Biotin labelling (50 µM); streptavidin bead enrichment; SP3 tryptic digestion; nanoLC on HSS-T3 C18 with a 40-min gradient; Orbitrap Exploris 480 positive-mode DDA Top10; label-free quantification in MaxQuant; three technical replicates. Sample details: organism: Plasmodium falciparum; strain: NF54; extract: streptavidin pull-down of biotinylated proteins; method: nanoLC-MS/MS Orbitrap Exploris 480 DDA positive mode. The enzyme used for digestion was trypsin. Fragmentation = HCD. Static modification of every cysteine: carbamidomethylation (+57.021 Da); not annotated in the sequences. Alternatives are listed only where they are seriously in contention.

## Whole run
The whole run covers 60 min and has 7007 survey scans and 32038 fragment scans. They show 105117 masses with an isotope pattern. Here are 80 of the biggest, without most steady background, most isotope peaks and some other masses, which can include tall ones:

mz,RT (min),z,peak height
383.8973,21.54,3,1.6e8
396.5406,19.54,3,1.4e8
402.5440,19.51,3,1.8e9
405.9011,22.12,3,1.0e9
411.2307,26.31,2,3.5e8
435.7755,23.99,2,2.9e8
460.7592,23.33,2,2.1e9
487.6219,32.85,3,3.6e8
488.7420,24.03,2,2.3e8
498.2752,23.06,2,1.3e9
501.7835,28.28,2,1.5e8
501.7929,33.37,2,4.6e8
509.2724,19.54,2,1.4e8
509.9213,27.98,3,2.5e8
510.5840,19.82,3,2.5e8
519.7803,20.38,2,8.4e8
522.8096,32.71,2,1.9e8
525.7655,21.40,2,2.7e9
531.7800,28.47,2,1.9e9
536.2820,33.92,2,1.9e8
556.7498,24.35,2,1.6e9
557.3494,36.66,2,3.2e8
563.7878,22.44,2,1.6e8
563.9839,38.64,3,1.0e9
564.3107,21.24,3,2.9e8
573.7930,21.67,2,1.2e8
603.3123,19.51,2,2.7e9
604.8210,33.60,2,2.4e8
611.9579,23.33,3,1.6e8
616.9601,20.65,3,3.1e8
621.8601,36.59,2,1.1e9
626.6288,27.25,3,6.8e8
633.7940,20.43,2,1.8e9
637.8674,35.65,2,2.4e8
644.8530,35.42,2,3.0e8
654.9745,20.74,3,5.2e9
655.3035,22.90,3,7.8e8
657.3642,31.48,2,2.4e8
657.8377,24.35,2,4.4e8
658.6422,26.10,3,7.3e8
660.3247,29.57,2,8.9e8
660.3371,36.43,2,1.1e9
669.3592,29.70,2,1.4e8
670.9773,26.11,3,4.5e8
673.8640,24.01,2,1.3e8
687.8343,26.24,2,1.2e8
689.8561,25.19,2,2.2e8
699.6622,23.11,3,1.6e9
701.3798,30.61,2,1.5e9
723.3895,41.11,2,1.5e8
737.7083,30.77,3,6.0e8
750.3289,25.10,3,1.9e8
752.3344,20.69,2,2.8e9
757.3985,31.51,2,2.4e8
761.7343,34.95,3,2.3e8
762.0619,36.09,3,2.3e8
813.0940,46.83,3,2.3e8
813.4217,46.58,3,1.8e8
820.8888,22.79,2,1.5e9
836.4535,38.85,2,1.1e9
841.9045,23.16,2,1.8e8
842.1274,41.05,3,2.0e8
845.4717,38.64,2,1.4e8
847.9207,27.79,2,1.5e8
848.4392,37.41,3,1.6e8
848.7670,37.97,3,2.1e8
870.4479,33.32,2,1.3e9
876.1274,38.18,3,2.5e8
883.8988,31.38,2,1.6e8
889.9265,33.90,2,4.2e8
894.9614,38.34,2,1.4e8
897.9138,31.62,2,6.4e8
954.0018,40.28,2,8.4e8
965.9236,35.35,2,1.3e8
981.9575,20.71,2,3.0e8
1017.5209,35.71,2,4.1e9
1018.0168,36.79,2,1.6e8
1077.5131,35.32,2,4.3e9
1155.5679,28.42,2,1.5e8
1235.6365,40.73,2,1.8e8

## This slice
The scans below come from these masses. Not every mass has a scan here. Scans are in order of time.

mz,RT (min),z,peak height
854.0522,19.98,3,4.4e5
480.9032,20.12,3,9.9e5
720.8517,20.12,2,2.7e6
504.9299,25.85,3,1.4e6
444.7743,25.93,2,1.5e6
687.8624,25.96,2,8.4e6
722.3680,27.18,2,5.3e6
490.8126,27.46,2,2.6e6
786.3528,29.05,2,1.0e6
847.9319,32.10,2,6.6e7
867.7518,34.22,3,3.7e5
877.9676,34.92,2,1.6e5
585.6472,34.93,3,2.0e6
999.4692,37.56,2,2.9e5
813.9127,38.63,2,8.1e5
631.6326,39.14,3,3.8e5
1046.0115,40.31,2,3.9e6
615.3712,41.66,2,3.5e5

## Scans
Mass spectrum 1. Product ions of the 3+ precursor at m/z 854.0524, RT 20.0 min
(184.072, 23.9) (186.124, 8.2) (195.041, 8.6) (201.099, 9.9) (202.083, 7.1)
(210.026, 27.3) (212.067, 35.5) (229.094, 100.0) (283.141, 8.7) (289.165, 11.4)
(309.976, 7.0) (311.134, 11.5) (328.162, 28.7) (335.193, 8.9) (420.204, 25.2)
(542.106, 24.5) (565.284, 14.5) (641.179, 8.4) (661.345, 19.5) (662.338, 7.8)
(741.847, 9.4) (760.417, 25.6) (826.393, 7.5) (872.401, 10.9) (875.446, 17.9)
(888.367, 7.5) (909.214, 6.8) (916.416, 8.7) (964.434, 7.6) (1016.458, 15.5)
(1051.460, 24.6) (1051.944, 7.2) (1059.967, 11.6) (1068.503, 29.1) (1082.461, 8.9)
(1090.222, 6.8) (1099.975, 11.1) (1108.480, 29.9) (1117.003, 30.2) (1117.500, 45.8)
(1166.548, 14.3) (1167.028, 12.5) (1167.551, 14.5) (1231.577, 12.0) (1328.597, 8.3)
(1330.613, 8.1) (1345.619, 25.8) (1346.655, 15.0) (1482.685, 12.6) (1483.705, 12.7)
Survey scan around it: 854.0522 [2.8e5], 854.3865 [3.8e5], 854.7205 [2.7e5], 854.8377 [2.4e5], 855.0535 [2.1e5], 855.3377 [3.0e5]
Marked peaks:
289.165	y2 +NR
420.204	y3 +M
661.345	y5 +QI
760.417	y6 +V
875.446	y7 +D
1231.577	y10 +NNQ
1345.619	y11 +N
1482.685	y12 +H
741.847	y12++
872.401	y14++ +NF
1016.458	y17++ +SNS
1059.967	y18++ +S
1117.003	y19++ +N
1166.548	y20++ +V
229.094	b2 +NN
328.162	b3 +V
1328.597	y11-NH3
964.434	y16-NH3++
1051.460	y18-NH3++
1108.480	y19-NH3++
212.067	b2-NH3
311.134	b3-NH3
201.099	a2
184.072	internal NS-H2O
202.083	internal NS
1117.500	y19++ isotope
Assignment: NNVNSSNSNFHNNNQDVQIMNR
Est. probability: 99%

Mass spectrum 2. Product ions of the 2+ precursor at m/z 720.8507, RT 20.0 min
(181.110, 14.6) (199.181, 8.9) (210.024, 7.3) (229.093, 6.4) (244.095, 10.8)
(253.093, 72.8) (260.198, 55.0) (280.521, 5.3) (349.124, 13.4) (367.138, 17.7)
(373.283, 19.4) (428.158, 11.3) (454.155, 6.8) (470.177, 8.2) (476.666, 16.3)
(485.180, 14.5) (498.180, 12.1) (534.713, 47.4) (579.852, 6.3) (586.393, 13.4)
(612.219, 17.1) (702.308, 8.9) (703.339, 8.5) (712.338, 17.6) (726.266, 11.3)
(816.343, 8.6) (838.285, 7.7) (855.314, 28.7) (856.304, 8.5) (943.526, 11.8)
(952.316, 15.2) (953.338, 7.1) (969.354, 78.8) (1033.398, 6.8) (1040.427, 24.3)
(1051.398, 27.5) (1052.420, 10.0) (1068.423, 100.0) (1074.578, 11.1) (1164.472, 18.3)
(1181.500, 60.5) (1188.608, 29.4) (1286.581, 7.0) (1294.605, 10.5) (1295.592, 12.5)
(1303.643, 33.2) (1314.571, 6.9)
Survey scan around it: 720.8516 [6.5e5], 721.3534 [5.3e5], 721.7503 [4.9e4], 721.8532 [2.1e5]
Marked peaks:
260.198	y2 +IK
373.283	y3 +I
586.393	y5 +NV
943.526	y8 +NNE
1074.578	y9 +M
1188.608	y10 +N
1303.643	y11 +D
253.093	b2 +HD
367.138	b3 +N
498.180	b4 +M
612.219	b5 +N
726.266	b6 +N
855.314	b7 +E
428.158	b7++
969.354	b8 +N
485.180	b8++
1068.423	b9 +V
534.713	b9++
1181.500	b10 +I
1294.605	b11 +I
349.124	b3-H2O
838.285	b7-NH3
952.316	b8-NH3
476.666	b8-NH3++
1051.398	b9-NH3
1164.472	b10-NH3
1040.427	a9
712.338	parent-NH3++
229.093	internal NN
244.095	internal NE
Assignment: HDNMNNENVIIK
Est. probability: 99%

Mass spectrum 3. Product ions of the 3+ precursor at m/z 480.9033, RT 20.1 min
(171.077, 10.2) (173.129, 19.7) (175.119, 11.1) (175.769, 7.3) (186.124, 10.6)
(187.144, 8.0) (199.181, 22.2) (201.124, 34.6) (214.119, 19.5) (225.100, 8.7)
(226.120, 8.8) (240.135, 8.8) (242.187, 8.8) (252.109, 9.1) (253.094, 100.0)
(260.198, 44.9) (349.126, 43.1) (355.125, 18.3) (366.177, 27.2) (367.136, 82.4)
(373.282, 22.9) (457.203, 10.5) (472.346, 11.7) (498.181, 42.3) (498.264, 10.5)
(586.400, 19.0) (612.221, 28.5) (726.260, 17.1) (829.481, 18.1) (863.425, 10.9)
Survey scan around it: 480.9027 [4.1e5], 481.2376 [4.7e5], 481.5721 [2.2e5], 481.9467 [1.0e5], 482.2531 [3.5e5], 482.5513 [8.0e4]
Same neutral mass as scan 2, in a different charge state and at about the same time. Recurring here: that scan's b2, b3, b4, b5, b6, y2, y3 and y5.
Marked peaks:
260.198	y2 +IK
373.282	y3 +I
187.144	y3++
472.346	y4 +V
586.400	y5 +N
829.481	y7 +NE
253.094	b2 +HD
367.136	b3 +N
498.181	b4 +M
612.221	b5 +N
726.260	b6 +N
242.187	y2-H2O
349.126	b3-H2O
355.125	b6-NH3++
225.100	a2
186.124	internal NV-CO
214.119	internal NV
457.203	internal NENV
Assignment: HDNMNNENVIIK
Est. probability: 99%

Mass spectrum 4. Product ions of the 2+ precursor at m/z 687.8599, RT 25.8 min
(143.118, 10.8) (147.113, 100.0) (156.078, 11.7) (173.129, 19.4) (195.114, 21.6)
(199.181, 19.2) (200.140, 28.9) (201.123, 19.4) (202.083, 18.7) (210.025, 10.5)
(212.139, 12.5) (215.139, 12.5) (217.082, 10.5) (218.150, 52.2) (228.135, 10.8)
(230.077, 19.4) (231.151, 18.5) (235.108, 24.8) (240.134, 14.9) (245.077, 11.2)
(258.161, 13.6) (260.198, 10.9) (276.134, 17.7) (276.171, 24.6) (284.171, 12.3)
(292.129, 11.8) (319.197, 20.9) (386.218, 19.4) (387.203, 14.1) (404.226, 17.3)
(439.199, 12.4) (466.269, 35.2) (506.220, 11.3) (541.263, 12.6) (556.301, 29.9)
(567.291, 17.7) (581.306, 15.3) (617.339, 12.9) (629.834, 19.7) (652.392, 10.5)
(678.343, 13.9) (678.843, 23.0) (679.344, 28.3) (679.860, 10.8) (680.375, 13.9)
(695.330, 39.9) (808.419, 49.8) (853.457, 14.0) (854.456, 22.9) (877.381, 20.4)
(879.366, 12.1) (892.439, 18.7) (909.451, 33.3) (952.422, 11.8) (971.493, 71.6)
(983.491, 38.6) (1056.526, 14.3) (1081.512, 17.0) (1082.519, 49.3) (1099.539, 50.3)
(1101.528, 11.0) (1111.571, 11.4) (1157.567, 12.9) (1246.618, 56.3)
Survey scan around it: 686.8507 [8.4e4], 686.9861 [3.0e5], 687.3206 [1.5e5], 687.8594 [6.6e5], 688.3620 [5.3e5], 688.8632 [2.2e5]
Marked peaks:
147.113	y1 +K
218.150	y2 +A
319.197	y3 +T
466.269	y4 +F
695.330	y6 +ND
808.419	y7 +I
971.493	y8 +Y
1099.539	y9 +Q
1246.618	y10 +F
276.171	b2 +KF
404.226	b3 +Q
567.291	b4 +Y
680.375	b5 +I
909.451	b7 +ND
1056.526	b8 +F
1157.567	b9 +T
200.140	y2-H2O
201.123	y2-NH3
1081.512	y9-H2O
1082.519	y9-NH3
541.263	y9-H2O++
258.161	b2-H2O
386.218	b3-H2O
387.203	b3-NH3
678.843	parent-H2O++
679.344	parent-NH3++
202.083	internal ND-CO
228.135	internal IN
230.077	internal ND
276.134	internal FQ
292.129	internal QY
439.199	internal FQY
Assignment: KFQYINDFTAK
Est. probability: 99%

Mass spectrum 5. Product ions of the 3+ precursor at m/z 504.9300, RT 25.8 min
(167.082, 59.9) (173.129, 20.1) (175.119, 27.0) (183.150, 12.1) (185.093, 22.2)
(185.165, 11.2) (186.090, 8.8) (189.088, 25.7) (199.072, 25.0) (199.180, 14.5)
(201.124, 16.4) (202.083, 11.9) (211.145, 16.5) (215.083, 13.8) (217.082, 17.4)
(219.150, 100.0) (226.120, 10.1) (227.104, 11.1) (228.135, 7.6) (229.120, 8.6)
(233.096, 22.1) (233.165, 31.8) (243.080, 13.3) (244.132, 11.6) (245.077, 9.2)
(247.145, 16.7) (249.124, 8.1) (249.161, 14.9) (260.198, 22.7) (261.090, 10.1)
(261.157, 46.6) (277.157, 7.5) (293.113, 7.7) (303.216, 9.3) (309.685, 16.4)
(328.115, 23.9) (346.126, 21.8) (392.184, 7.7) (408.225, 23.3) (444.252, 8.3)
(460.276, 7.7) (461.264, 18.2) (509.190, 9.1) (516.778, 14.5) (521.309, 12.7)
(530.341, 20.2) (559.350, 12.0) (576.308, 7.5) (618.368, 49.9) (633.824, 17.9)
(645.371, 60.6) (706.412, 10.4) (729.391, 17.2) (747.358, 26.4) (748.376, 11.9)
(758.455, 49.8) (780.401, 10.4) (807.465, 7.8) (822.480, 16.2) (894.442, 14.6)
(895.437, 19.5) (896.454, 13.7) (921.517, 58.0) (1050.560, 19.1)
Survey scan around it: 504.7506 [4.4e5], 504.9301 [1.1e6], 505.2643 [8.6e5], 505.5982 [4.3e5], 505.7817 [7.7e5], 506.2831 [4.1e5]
Marked peaks:
175.119	y1 +R
303.216	y2 +K
530.341	y4 +NI
645.371	y5 +D
758.455	y6 +I
921.517	y7 +Y
461.264	y7++
1050.560	y8 +E
576.308	y9++ +T
633.824	y10++ +D
247.145	b2 +FV
516.778	y8-H2O++
219.150	a2
328.115	internal DTE-H2O
346.126	internal DTE
392.184	internal YID
509.190	internal DTEY
Assignment: FVDTEYIDNIKR
Est. probability: 99%

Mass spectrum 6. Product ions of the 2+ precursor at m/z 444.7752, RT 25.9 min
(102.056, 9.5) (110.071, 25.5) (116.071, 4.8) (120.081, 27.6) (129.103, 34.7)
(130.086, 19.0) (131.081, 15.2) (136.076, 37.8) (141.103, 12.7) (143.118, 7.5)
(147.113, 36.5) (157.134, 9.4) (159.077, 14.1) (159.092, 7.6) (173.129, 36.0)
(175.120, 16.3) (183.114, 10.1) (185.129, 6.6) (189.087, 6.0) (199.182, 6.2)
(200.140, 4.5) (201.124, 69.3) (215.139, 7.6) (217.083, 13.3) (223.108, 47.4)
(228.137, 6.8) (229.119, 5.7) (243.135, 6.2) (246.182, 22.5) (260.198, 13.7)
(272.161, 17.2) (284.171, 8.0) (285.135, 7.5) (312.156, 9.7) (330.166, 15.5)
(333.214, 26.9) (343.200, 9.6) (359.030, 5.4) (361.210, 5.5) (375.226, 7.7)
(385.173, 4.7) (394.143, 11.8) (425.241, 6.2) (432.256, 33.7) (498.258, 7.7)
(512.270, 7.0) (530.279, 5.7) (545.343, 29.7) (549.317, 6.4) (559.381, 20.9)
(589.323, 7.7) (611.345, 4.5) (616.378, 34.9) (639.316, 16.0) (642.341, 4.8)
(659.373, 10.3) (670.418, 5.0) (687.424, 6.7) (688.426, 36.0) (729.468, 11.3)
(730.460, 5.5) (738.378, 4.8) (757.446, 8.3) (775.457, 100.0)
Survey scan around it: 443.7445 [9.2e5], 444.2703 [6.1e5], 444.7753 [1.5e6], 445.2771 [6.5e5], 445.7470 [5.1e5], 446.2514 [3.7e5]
Marked peaks:
147.113	y1 +K
246.182	y2 +V
333.214	y3 +S
559.381	y5 +IL
688.426	y6 +E
775.457	y7 +S
201.124	b2 +IS
330.166	b3 +E
129.103	y1-H2O
130.086	y1-NH3
215.139	y4-NH3++
670.418	y6-H2O
757.446	y7-H2O
183.114	b2-H2O
312.156	b3-H2O
425.241	b4-H2O
173.129	a2
189.087	internal SE-CO
217.083	internal SE
243.135	internal EI
102.056	imm(E)
Assignment: ISEILSVK
Est. probability: 99%

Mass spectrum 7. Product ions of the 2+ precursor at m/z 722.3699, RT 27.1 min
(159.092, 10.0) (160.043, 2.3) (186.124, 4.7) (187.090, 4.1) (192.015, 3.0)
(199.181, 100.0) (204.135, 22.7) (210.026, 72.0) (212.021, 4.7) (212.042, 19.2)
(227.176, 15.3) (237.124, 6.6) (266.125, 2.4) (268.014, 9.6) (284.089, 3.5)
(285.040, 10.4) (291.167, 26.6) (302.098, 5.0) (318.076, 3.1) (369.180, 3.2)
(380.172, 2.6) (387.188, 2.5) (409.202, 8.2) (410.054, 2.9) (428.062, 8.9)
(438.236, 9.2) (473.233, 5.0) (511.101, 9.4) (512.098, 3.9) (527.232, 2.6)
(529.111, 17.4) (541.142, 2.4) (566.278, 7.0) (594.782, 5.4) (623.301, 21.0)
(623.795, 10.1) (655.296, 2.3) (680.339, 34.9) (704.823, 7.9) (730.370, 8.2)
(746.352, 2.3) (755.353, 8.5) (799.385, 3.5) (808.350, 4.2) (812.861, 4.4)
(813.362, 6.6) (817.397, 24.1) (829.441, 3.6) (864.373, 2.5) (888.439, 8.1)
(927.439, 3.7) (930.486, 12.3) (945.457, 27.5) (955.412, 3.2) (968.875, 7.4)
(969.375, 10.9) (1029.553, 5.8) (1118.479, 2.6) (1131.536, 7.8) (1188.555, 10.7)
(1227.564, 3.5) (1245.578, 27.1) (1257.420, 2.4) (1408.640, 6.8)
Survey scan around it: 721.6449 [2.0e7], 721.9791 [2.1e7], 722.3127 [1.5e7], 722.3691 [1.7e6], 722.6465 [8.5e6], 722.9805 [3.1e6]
Marked peaks: none made
Assignment: no confident match

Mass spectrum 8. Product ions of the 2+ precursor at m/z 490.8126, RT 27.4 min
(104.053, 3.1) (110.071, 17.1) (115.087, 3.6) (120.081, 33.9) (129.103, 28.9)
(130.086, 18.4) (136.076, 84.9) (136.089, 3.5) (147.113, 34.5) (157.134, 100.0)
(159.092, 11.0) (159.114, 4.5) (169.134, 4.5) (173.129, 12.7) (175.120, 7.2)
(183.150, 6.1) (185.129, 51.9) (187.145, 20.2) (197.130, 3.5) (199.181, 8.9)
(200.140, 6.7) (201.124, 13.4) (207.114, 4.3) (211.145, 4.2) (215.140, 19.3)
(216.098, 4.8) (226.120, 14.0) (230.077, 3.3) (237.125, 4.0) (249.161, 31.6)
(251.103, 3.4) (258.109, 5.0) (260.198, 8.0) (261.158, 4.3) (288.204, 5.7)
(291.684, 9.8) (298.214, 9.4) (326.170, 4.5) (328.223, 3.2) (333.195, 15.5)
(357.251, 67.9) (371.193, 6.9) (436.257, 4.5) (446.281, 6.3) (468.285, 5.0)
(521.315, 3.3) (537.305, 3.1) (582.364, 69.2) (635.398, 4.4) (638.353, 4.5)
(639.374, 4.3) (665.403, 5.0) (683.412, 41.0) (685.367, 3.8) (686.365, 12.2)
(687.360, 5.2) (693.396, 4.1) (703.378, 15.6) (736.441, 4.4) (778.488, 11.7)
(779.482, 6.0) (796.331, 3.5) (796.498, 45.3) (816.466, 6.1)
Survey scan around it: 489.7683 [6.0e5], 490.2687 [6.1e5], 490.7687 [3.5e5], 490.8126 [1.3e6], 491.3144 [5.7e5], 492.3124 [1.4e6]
Marked peaks:
147.113	y1 +K
260.198	y2 +L
357.251	y3 +P
582.364	y5 +PQ
291.684	y5++
683.412	y6 +T
796.498	y7 +L
185.129	b2 +AL
298.214	b3 +L
129.103	y1-H2O
130.086	y1-NH3
468.285	y4-NH3
665.403	y6-H2O
778.488	y7-H2O
157.134	a2
183.150	internal PL-CO
187.145	internal LT-CO
197.130	internal LT-H2O
211.145	internal PL
215.140	internal LT
226.120	internal PQ
328.223	internal LLT
436.257	internal PQPL
Assignment: ALLTPQPLK
Est. probability: 99%

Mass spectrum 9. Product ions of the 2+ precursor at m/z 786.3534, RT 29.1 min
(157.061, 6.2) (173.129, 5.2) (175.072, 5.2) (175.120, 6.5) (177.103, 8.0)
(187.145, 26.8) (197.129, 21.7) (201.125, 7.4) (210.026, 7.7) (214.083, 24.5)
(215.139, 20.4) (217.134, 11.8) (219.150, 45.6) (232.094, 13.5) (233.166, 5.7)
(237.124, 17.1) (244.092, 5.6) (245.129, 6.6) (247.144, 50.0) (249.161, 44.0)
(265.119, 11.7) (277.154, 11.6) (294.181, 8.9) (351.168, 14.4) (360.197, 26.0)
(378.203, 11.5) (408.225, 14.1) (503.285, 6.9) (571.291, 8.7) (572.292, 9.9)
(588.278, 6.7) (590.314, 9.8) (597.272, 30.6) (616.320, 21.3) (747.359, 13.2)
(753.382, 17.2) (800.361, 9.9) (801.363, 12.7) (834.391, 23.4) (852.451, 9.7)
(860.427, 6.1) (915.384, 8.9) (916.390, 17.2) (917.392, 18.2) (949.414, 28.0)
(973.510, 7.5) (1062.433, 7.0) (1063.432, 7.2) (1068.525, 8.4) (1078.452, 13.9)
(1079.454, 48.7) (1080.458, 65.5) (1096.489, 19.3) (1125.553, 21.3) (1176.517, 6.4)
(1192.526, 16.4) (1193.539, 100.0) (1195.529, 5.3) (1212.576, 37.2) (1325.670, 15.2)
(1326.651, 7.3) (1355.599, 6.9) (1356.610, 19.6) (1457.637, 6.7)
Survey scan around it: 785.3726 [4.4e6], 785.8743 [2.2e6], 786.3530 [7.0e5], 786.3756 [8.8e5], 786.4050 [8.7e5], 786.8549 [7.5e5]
Marked peaks:
175.120	y1 +R
616.320	y6
747.359	y7 +M
834.391	y8 +S
949.414	y9 +D
1096.489	y10 +F
1193.539	y11 +P
597.272	y11++
175.072	b2 +SS
232.094	b3 +G
1079.454	y10-NH3
1176.517	y11-NH3
157.061	b2-H2O
214.083	b3-H2O
1080.458	y10-NH3 isotope
Assignment: SSGFPFDSMGGQQAR
Est. probability: 99%

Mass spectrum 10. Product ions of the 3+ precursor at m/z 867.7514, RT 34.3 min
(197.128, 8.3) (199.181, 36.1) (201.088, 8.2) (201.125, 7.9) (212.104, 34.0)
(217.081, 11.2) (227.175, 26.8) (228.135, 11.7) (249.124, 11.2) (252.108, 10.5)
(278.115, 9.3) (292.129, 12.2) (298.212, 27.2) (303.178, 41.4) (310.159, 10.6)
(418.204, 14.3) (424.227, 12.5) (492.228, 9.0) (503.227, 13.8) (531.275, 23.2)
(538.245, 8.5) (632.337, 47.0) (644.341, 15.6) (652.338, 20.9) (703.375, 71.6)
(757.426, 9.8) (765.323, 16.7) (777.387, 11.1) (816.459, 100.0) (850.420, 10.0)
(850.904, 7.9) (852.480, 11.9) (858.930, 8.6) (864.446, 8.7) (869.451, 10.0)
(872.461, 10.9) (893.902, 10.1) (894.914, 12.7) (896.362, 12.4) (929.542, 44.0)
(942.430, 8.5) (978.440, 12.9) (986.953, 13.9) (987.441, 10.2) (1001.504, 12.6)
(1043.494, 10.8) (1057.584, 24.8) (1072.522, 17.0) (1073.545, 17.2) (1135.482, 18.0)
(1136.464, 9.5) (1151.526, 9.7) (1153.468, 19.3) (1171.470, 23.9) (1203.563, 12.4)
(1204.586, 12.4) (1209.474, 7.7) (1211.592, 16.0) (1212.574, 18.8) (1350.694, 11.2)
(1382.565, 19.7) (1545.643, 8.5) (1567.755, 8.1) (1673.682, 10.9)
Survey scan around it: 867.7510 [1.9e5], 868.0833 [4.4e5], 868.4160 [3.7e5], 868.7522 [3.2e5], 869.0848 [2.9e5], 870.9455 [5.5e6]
Marked peaks:
303.178	y2 +QR
644.341	y5 +INN
757.426	y6 +I
872.461	y7 +D
1001.504	y8 +E
1072.522	y9 +A
1203.563	y10 +M
777.387	b8
1211.592	b12
Assignment: VHQVGQGAYGDVWMAEDIINNQR as its M+1 isotope
Est. probability: 90%

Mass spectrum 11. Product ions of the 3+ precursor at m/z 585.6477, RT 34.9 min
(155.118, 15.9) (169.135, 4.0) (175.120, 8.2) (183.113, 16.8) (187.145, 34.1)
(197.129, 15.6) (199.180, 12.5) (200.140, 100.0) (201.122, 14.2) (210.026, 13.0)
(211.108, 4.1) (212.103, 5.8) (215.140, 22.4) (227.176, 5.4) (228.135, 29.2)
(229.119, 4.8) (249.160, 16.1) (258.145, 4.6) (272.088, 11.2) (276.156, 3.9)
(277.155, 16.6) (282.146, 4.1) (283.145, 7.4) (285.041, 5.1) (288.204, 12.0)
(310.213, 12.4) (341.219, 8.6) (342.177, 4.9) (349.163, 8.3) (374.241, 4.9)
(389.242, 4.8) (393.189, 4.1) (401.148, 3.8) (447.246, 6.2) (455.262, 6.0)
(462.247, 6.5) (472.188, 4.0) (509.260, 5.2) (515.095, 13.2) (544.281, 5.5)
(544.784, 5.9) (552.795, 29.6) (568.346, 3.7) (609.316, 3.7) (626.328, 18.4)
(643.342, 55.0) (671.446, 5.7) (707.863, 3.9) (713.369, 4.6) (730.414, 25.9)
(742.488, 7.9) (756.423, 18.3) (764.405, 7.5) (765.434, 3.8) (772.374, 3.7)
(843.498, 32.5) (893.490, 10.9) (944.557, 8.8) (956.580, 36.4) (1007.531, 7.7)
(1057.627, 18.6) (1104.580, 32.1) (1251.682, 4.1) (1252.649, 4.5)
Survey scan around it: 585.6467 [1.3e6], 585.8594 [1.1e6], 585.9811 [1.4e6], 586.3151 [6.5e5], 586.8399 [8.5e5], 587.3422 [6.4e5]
Marked peaks:
175.120	y1 +R
288.204	y2 +L
643.342	y5 +PEE
756.423	y6 +L
893.490	y7 +H
447.246	y7++
1007.531	y8 +N
1104.580	y9 +P
552.795	y9++
626.328	y10++ +F
707.863	y11++ +Y
764.405	y12++ +L
228.135	b2 +NI
341.219	b3 +L
544.281	y9-NH3++
211.108	b2-NH3
200.140	a2
199.180	internal IL-CO
212.103	internal PN
227.176	internal IL
249.160	internal LY-CO
277.155	internal LY
349.163	internal PNH
462.247	internal PNHL
544.784	y9-NH3++ isotope
Assignment: NILYFPNHLPEELR
Est. probability: 99%
Likely also present: ITLLNNLIEK (2+, m/z 585.86): b2 215.140, y2 276.156, y3 389.242, y6 730.414, y7 843.498, y8 956.580, y9 1057.627

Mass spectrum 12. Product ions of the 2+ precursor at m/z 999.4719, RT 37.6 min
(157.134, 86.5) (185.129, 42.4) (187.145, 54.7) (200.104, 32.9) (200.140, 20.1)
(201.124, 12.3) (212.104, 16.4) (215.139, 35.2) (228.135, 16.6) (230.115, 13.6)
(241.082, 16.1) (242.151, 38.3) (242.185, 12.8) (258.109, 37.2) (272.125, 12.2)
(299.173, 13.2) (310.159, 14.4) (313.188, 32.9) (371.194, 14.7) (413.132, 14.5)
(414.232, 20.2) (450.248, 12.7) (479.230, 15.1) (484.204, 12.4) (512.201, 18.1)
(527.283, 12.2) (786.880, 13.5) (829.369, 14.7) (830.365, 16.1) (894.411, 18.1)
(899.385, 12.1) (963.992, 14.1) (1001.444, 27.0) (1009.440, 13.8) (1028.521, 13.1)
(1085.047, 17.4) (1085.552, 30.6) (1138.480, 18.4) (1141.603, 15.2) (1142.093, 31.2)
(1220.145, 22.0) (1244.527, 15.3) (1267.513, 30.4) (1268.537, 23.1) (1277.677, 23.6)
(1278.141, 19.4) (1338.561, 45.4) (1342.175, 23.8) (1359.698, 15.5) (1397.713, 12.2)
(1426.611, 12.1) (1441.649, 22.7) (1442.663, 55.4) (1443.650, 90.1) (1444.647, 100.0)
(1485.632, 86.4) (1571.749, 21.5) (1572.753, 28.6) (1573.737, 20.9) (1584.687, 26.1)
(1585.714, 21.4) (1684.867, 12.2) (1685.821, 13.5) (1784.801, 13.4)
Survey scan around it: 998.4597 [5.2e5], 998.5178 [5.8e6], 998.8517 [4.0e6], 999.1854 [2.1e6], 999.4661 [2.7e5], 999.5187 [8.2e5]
Marked peaks:
450.248	y3 +QFR
894.411	y6 +EWE
1009.440	y7 +D
1138.480	y8 +E
1267.513	y9 +E
1338.561	y10 +A
1485.632	y11 +F
1584.687	y12 +V
215.139	b2 +TI
414.232	b4 +AQ
187.145	a2
299.173	internal AQV
313.188	internal IAQ
Assignment: TIAQVFAEEDEWEQFR
Est. probability: 99%

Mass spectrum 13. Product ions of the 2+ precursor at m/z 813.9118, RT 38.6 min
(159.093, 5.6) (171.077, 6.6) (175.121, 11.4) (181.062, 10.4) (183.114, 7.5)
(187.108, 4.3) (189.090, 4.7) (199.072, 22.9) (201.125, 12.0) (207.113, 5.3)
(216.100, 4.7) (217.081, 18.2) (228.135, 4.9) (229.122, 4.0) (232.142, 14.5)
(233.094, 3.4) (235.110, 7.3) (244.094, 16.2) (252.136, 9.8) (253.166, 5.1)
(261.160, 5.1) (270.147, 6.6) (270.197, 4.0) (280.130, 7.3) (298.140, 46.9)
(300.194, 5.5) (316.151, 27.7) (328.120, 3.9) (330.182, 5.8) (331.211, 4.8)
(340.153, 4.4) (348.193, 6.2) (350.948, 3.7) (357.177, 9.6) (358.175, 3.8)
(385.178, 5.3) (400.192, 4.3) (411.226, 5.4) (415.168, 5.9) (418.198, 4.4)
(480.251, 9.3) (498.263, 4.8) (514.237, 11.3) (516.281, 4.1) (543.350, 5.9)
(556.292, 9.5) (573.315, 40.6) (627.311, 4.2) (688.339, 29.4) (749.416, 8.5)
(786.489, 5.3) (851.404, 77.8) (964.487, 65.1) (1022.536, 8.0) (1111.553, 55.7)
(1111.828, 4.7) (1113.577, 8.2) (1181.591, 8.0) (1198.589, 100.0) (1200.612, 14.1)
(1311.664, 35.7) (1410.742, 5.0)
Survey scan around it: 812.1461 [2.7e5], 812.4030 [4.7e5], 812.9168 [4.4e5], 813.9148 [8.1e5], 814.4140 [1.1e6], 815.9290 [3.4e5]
Marked peaks:
175.121	y1 +R
232.142	y2 +G
331.211	y3 +V
573.315	y5 +QN
688.339	y6 +D
851.404	y7 +Y
964.487	y8 +L
1111.553	y9 +F
1198.589	y10 +S
1311.664	y11 +L
1410.742	y12 +V
217.081	b2 +ES
316.151	b3 +V
556.292	y5-NH3
199.072	b2-H2O
298.140	b3-H2O
411.226	b4-H2O
498.263	b5-H2O
189.090	a2
183.114	internal LS-H2O
187.108	internal SV
201.125	internal LS
207.113	internal SF-CO
216.100	internal DQ-CO
235.110	internal SF
244.094	internal DQ
261.160	internal FL
300.194	internal SVL
330.182	internal LSF-H2O
348.193	internal LSF
Assignment: ESVLSFLYDQNVGR
Est. probability: 99%

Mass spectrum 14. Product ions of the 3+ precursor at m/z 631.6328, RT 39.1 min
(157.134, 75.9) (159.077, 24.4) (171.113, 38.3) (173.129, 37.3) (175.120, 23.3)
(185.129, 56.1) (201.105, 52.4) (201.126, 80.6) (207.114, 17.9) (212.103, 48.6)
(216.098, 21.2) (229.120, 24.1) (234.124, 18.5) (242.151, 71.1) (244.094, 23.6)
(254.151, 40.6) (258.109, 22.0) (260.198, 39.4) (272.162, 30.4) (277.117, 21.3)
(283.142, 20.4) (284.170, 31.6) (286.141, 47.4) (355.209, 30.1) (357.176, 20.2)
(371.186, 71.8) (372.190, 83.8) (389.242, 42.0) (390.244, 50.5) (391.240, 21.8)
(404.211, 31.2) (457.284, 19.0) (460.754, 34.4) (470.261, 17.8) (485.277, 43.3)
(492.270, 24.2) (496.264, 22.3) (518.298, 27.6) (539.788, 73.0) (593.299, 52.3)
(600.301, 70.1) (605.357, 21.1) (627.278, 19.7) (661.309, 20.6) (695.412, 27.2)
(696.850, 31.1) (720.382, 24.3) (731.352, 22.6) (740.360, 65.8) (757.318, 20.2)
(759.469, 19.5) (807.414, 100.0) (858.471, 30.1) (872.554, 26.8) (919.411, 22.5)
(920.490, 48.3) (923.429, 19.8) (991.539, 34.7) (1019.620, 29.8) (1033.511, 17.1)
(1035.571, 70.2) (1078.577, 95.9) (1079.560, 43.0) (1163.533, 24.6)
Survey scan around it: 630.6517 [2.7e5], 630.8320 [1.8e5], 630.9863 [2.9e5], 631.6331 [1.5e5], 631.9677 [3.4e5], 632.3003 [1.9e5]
Marked peaks:
391.240	y3 +LMK
593.299	y5 +SD
740.360	y6 +F
600.301	b5
731.352	b6 +M
919.411	b8 +TS
Assignment: KDDQLMTSSFFSDLMK
Est. probability: 75%
Likely also present: KENIPLYLYESFMDK (3+, m/z 630.65): b3 372.190, b4 485.277, y5 627.278, b6 695.412, b7 858.471

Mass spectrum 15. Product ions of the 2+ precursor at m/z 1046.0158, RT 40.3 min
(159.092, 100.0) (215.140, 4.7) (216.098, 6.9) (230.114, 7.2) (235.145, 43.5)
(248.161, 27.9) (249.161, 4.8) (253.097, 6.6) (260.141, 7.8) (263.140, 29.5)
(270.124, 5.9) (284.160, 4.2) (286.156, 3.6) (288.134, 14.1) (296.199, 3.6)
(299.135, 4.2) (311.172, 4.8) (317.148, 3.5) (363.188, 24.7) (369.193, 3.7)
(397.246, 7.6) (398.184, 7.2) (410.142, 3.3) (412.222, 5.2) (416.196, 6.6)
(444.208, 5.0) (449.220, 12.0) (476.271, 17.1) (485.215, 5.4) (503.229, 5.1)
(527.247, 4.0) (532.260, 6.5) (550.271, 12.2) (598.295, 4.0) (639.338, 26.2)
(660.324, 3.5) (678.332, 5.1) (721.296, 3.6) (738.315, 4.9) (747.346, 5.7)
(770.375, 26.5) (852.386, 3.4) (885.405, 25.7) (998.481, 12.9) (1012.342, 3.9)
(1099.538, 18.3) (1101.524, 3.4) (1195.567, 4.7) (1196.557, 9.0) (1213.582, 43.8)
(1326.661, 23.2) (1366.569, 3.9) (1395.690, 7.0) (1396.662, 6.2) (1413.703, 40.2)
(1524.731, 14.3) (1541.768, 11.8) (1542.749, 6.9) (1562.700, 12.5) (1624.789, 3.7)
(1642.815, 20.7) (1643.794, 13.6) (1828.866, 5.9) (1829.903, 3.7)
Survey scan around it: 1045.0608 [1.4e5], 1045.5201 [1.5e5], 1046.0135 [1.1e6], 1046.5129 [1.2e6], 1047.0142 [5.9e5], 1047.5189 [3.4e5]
Marked peaks:
248.161	y2 +TK
363.188	y3 +D
476.271	y4 +I
639.338	y5 +Y
770.375	y6 +M
885.405	y7 +D
998.481	y8 +L
1099.538	y9 +T
1213.582	y10 +N
1326.661	y11 +I
1413.703	y12 +S
1541.768	y13 +Q
1642.815	y14 +T
1828.866	y15 +W
263.140	b2 +YV
449.220	b3 +W
550.271	b4 +T
678.332	b5 +Q
1195.567	y10-H2O
1196.557	y10-NH3
598.295	y10-H2O++
1395.690	y12-H2O
1396.662	y12-NH3
1524.731	y13-NH3
1624.789	y14-H2O
532.260	b4-H2O
660.324	b5-H2O
747.346	b6-H2O
235.145	a2
215.140	internal TL
216.098	internal QS
230.114	internal TQ
260.141	internal WT-CO
270.124	internal WT-H2O
286.156	internal VW
288.134	internal WT
299.135	internal TQS-H2O
317.148	internal TQS
398.184	internal WTQ-H2O
410.142	internal DMY
416.196	internal WTQ
444.208	internal NTLD
503.229	internal WTQS
159.092	imm(W)
Assignment: YVWTQSINTLDMYIDTK
Est. probability: 99%

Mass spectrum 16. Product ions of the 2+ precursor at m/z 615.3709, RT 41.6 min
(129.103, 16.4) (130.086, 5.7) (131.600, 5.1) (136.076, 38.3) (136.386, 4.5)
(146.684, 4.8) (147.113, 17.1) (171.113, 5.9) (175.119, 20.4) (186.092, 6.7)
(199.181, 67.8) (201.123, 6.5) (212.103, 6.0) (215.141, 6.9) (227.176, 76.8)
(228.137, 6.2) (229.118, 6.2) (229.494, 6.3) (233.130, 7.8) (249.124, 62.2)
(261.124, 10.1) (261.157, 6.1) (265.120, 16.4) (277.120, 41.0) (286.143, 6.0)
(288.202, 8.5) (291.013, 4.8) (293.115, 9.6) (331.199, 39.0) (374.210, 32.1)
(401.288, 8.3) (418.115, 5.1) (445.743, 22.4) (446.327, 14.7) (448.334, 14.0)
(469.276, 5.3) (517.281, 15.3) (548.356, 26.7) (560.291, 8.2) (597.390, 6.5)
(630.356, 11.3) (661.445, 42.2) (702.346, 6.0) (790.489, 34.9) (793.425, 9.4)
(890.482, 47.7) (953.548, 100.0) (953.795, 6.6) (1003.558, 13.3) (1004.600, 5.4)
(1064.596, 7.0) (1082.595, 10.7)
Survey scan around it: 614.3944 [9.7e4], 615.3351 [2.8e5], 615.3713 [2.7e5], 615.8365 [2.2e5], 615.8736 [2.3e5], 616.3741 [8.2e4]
Marked peaks:
147.113	y1 +K
331.199	y3 +PS
517.281	y4 +W
630.356	y5 +L
793.425	y6 +Y
890.482	y7 +P
445.743	y7++
1003.558	y8 +L
227.176	b2 +IL
129.103	y1-H2O
130.086	y1-NH3
199.181	a2
374.210	internal LPY
560.291	internal PYLW
136.076	imm(Y)
Assignment: ILLPYLWPSK
Est. probability: 99%
Likely also present: FEYELFLLR (2+, m/z 615.33): y1 175.119, b2 277.120, y2 288.202, y3 401.288, y4 548.356, y5 661.445, y6 790.489, y7 953.548, y8 1082.595

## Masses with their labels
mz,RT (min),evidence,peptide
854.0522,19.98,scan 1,NNVNSSNSNFHNNNQDVQIMNR
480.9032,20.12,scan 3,HDNMNNENVIIK
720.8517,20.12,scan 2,HDNMNNENVIIK
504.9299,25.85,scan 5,FVDTEYIDNIKR
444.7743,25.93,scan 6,ISEILSVK
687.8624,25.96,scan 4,KFQYINDFTAK
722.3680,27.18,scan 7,unknown
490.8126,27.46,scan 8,ALLTPQPLK
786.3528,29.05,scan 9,SSGFPFDSMGGQQAR
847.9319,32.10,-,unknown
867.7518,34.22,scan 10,VHQVGQGAYGDVWMAEDIINNQR as its M+1 isotope
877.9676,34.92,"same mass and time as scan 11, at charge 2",NILYFPNHLPEELR
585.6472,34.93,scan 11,NILYFPNHLPEELR
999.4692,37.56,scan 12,TIAQVFAEEDEWEQFR
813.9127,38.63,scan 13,ESVLSFLYDQNVGR
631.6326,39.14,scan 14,KDDQLMTSSFFSDLMK (uncertain)
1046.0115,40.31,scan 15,YVWTQSINTLDMYIDTK
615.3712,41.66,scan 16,ILLPYLWPSK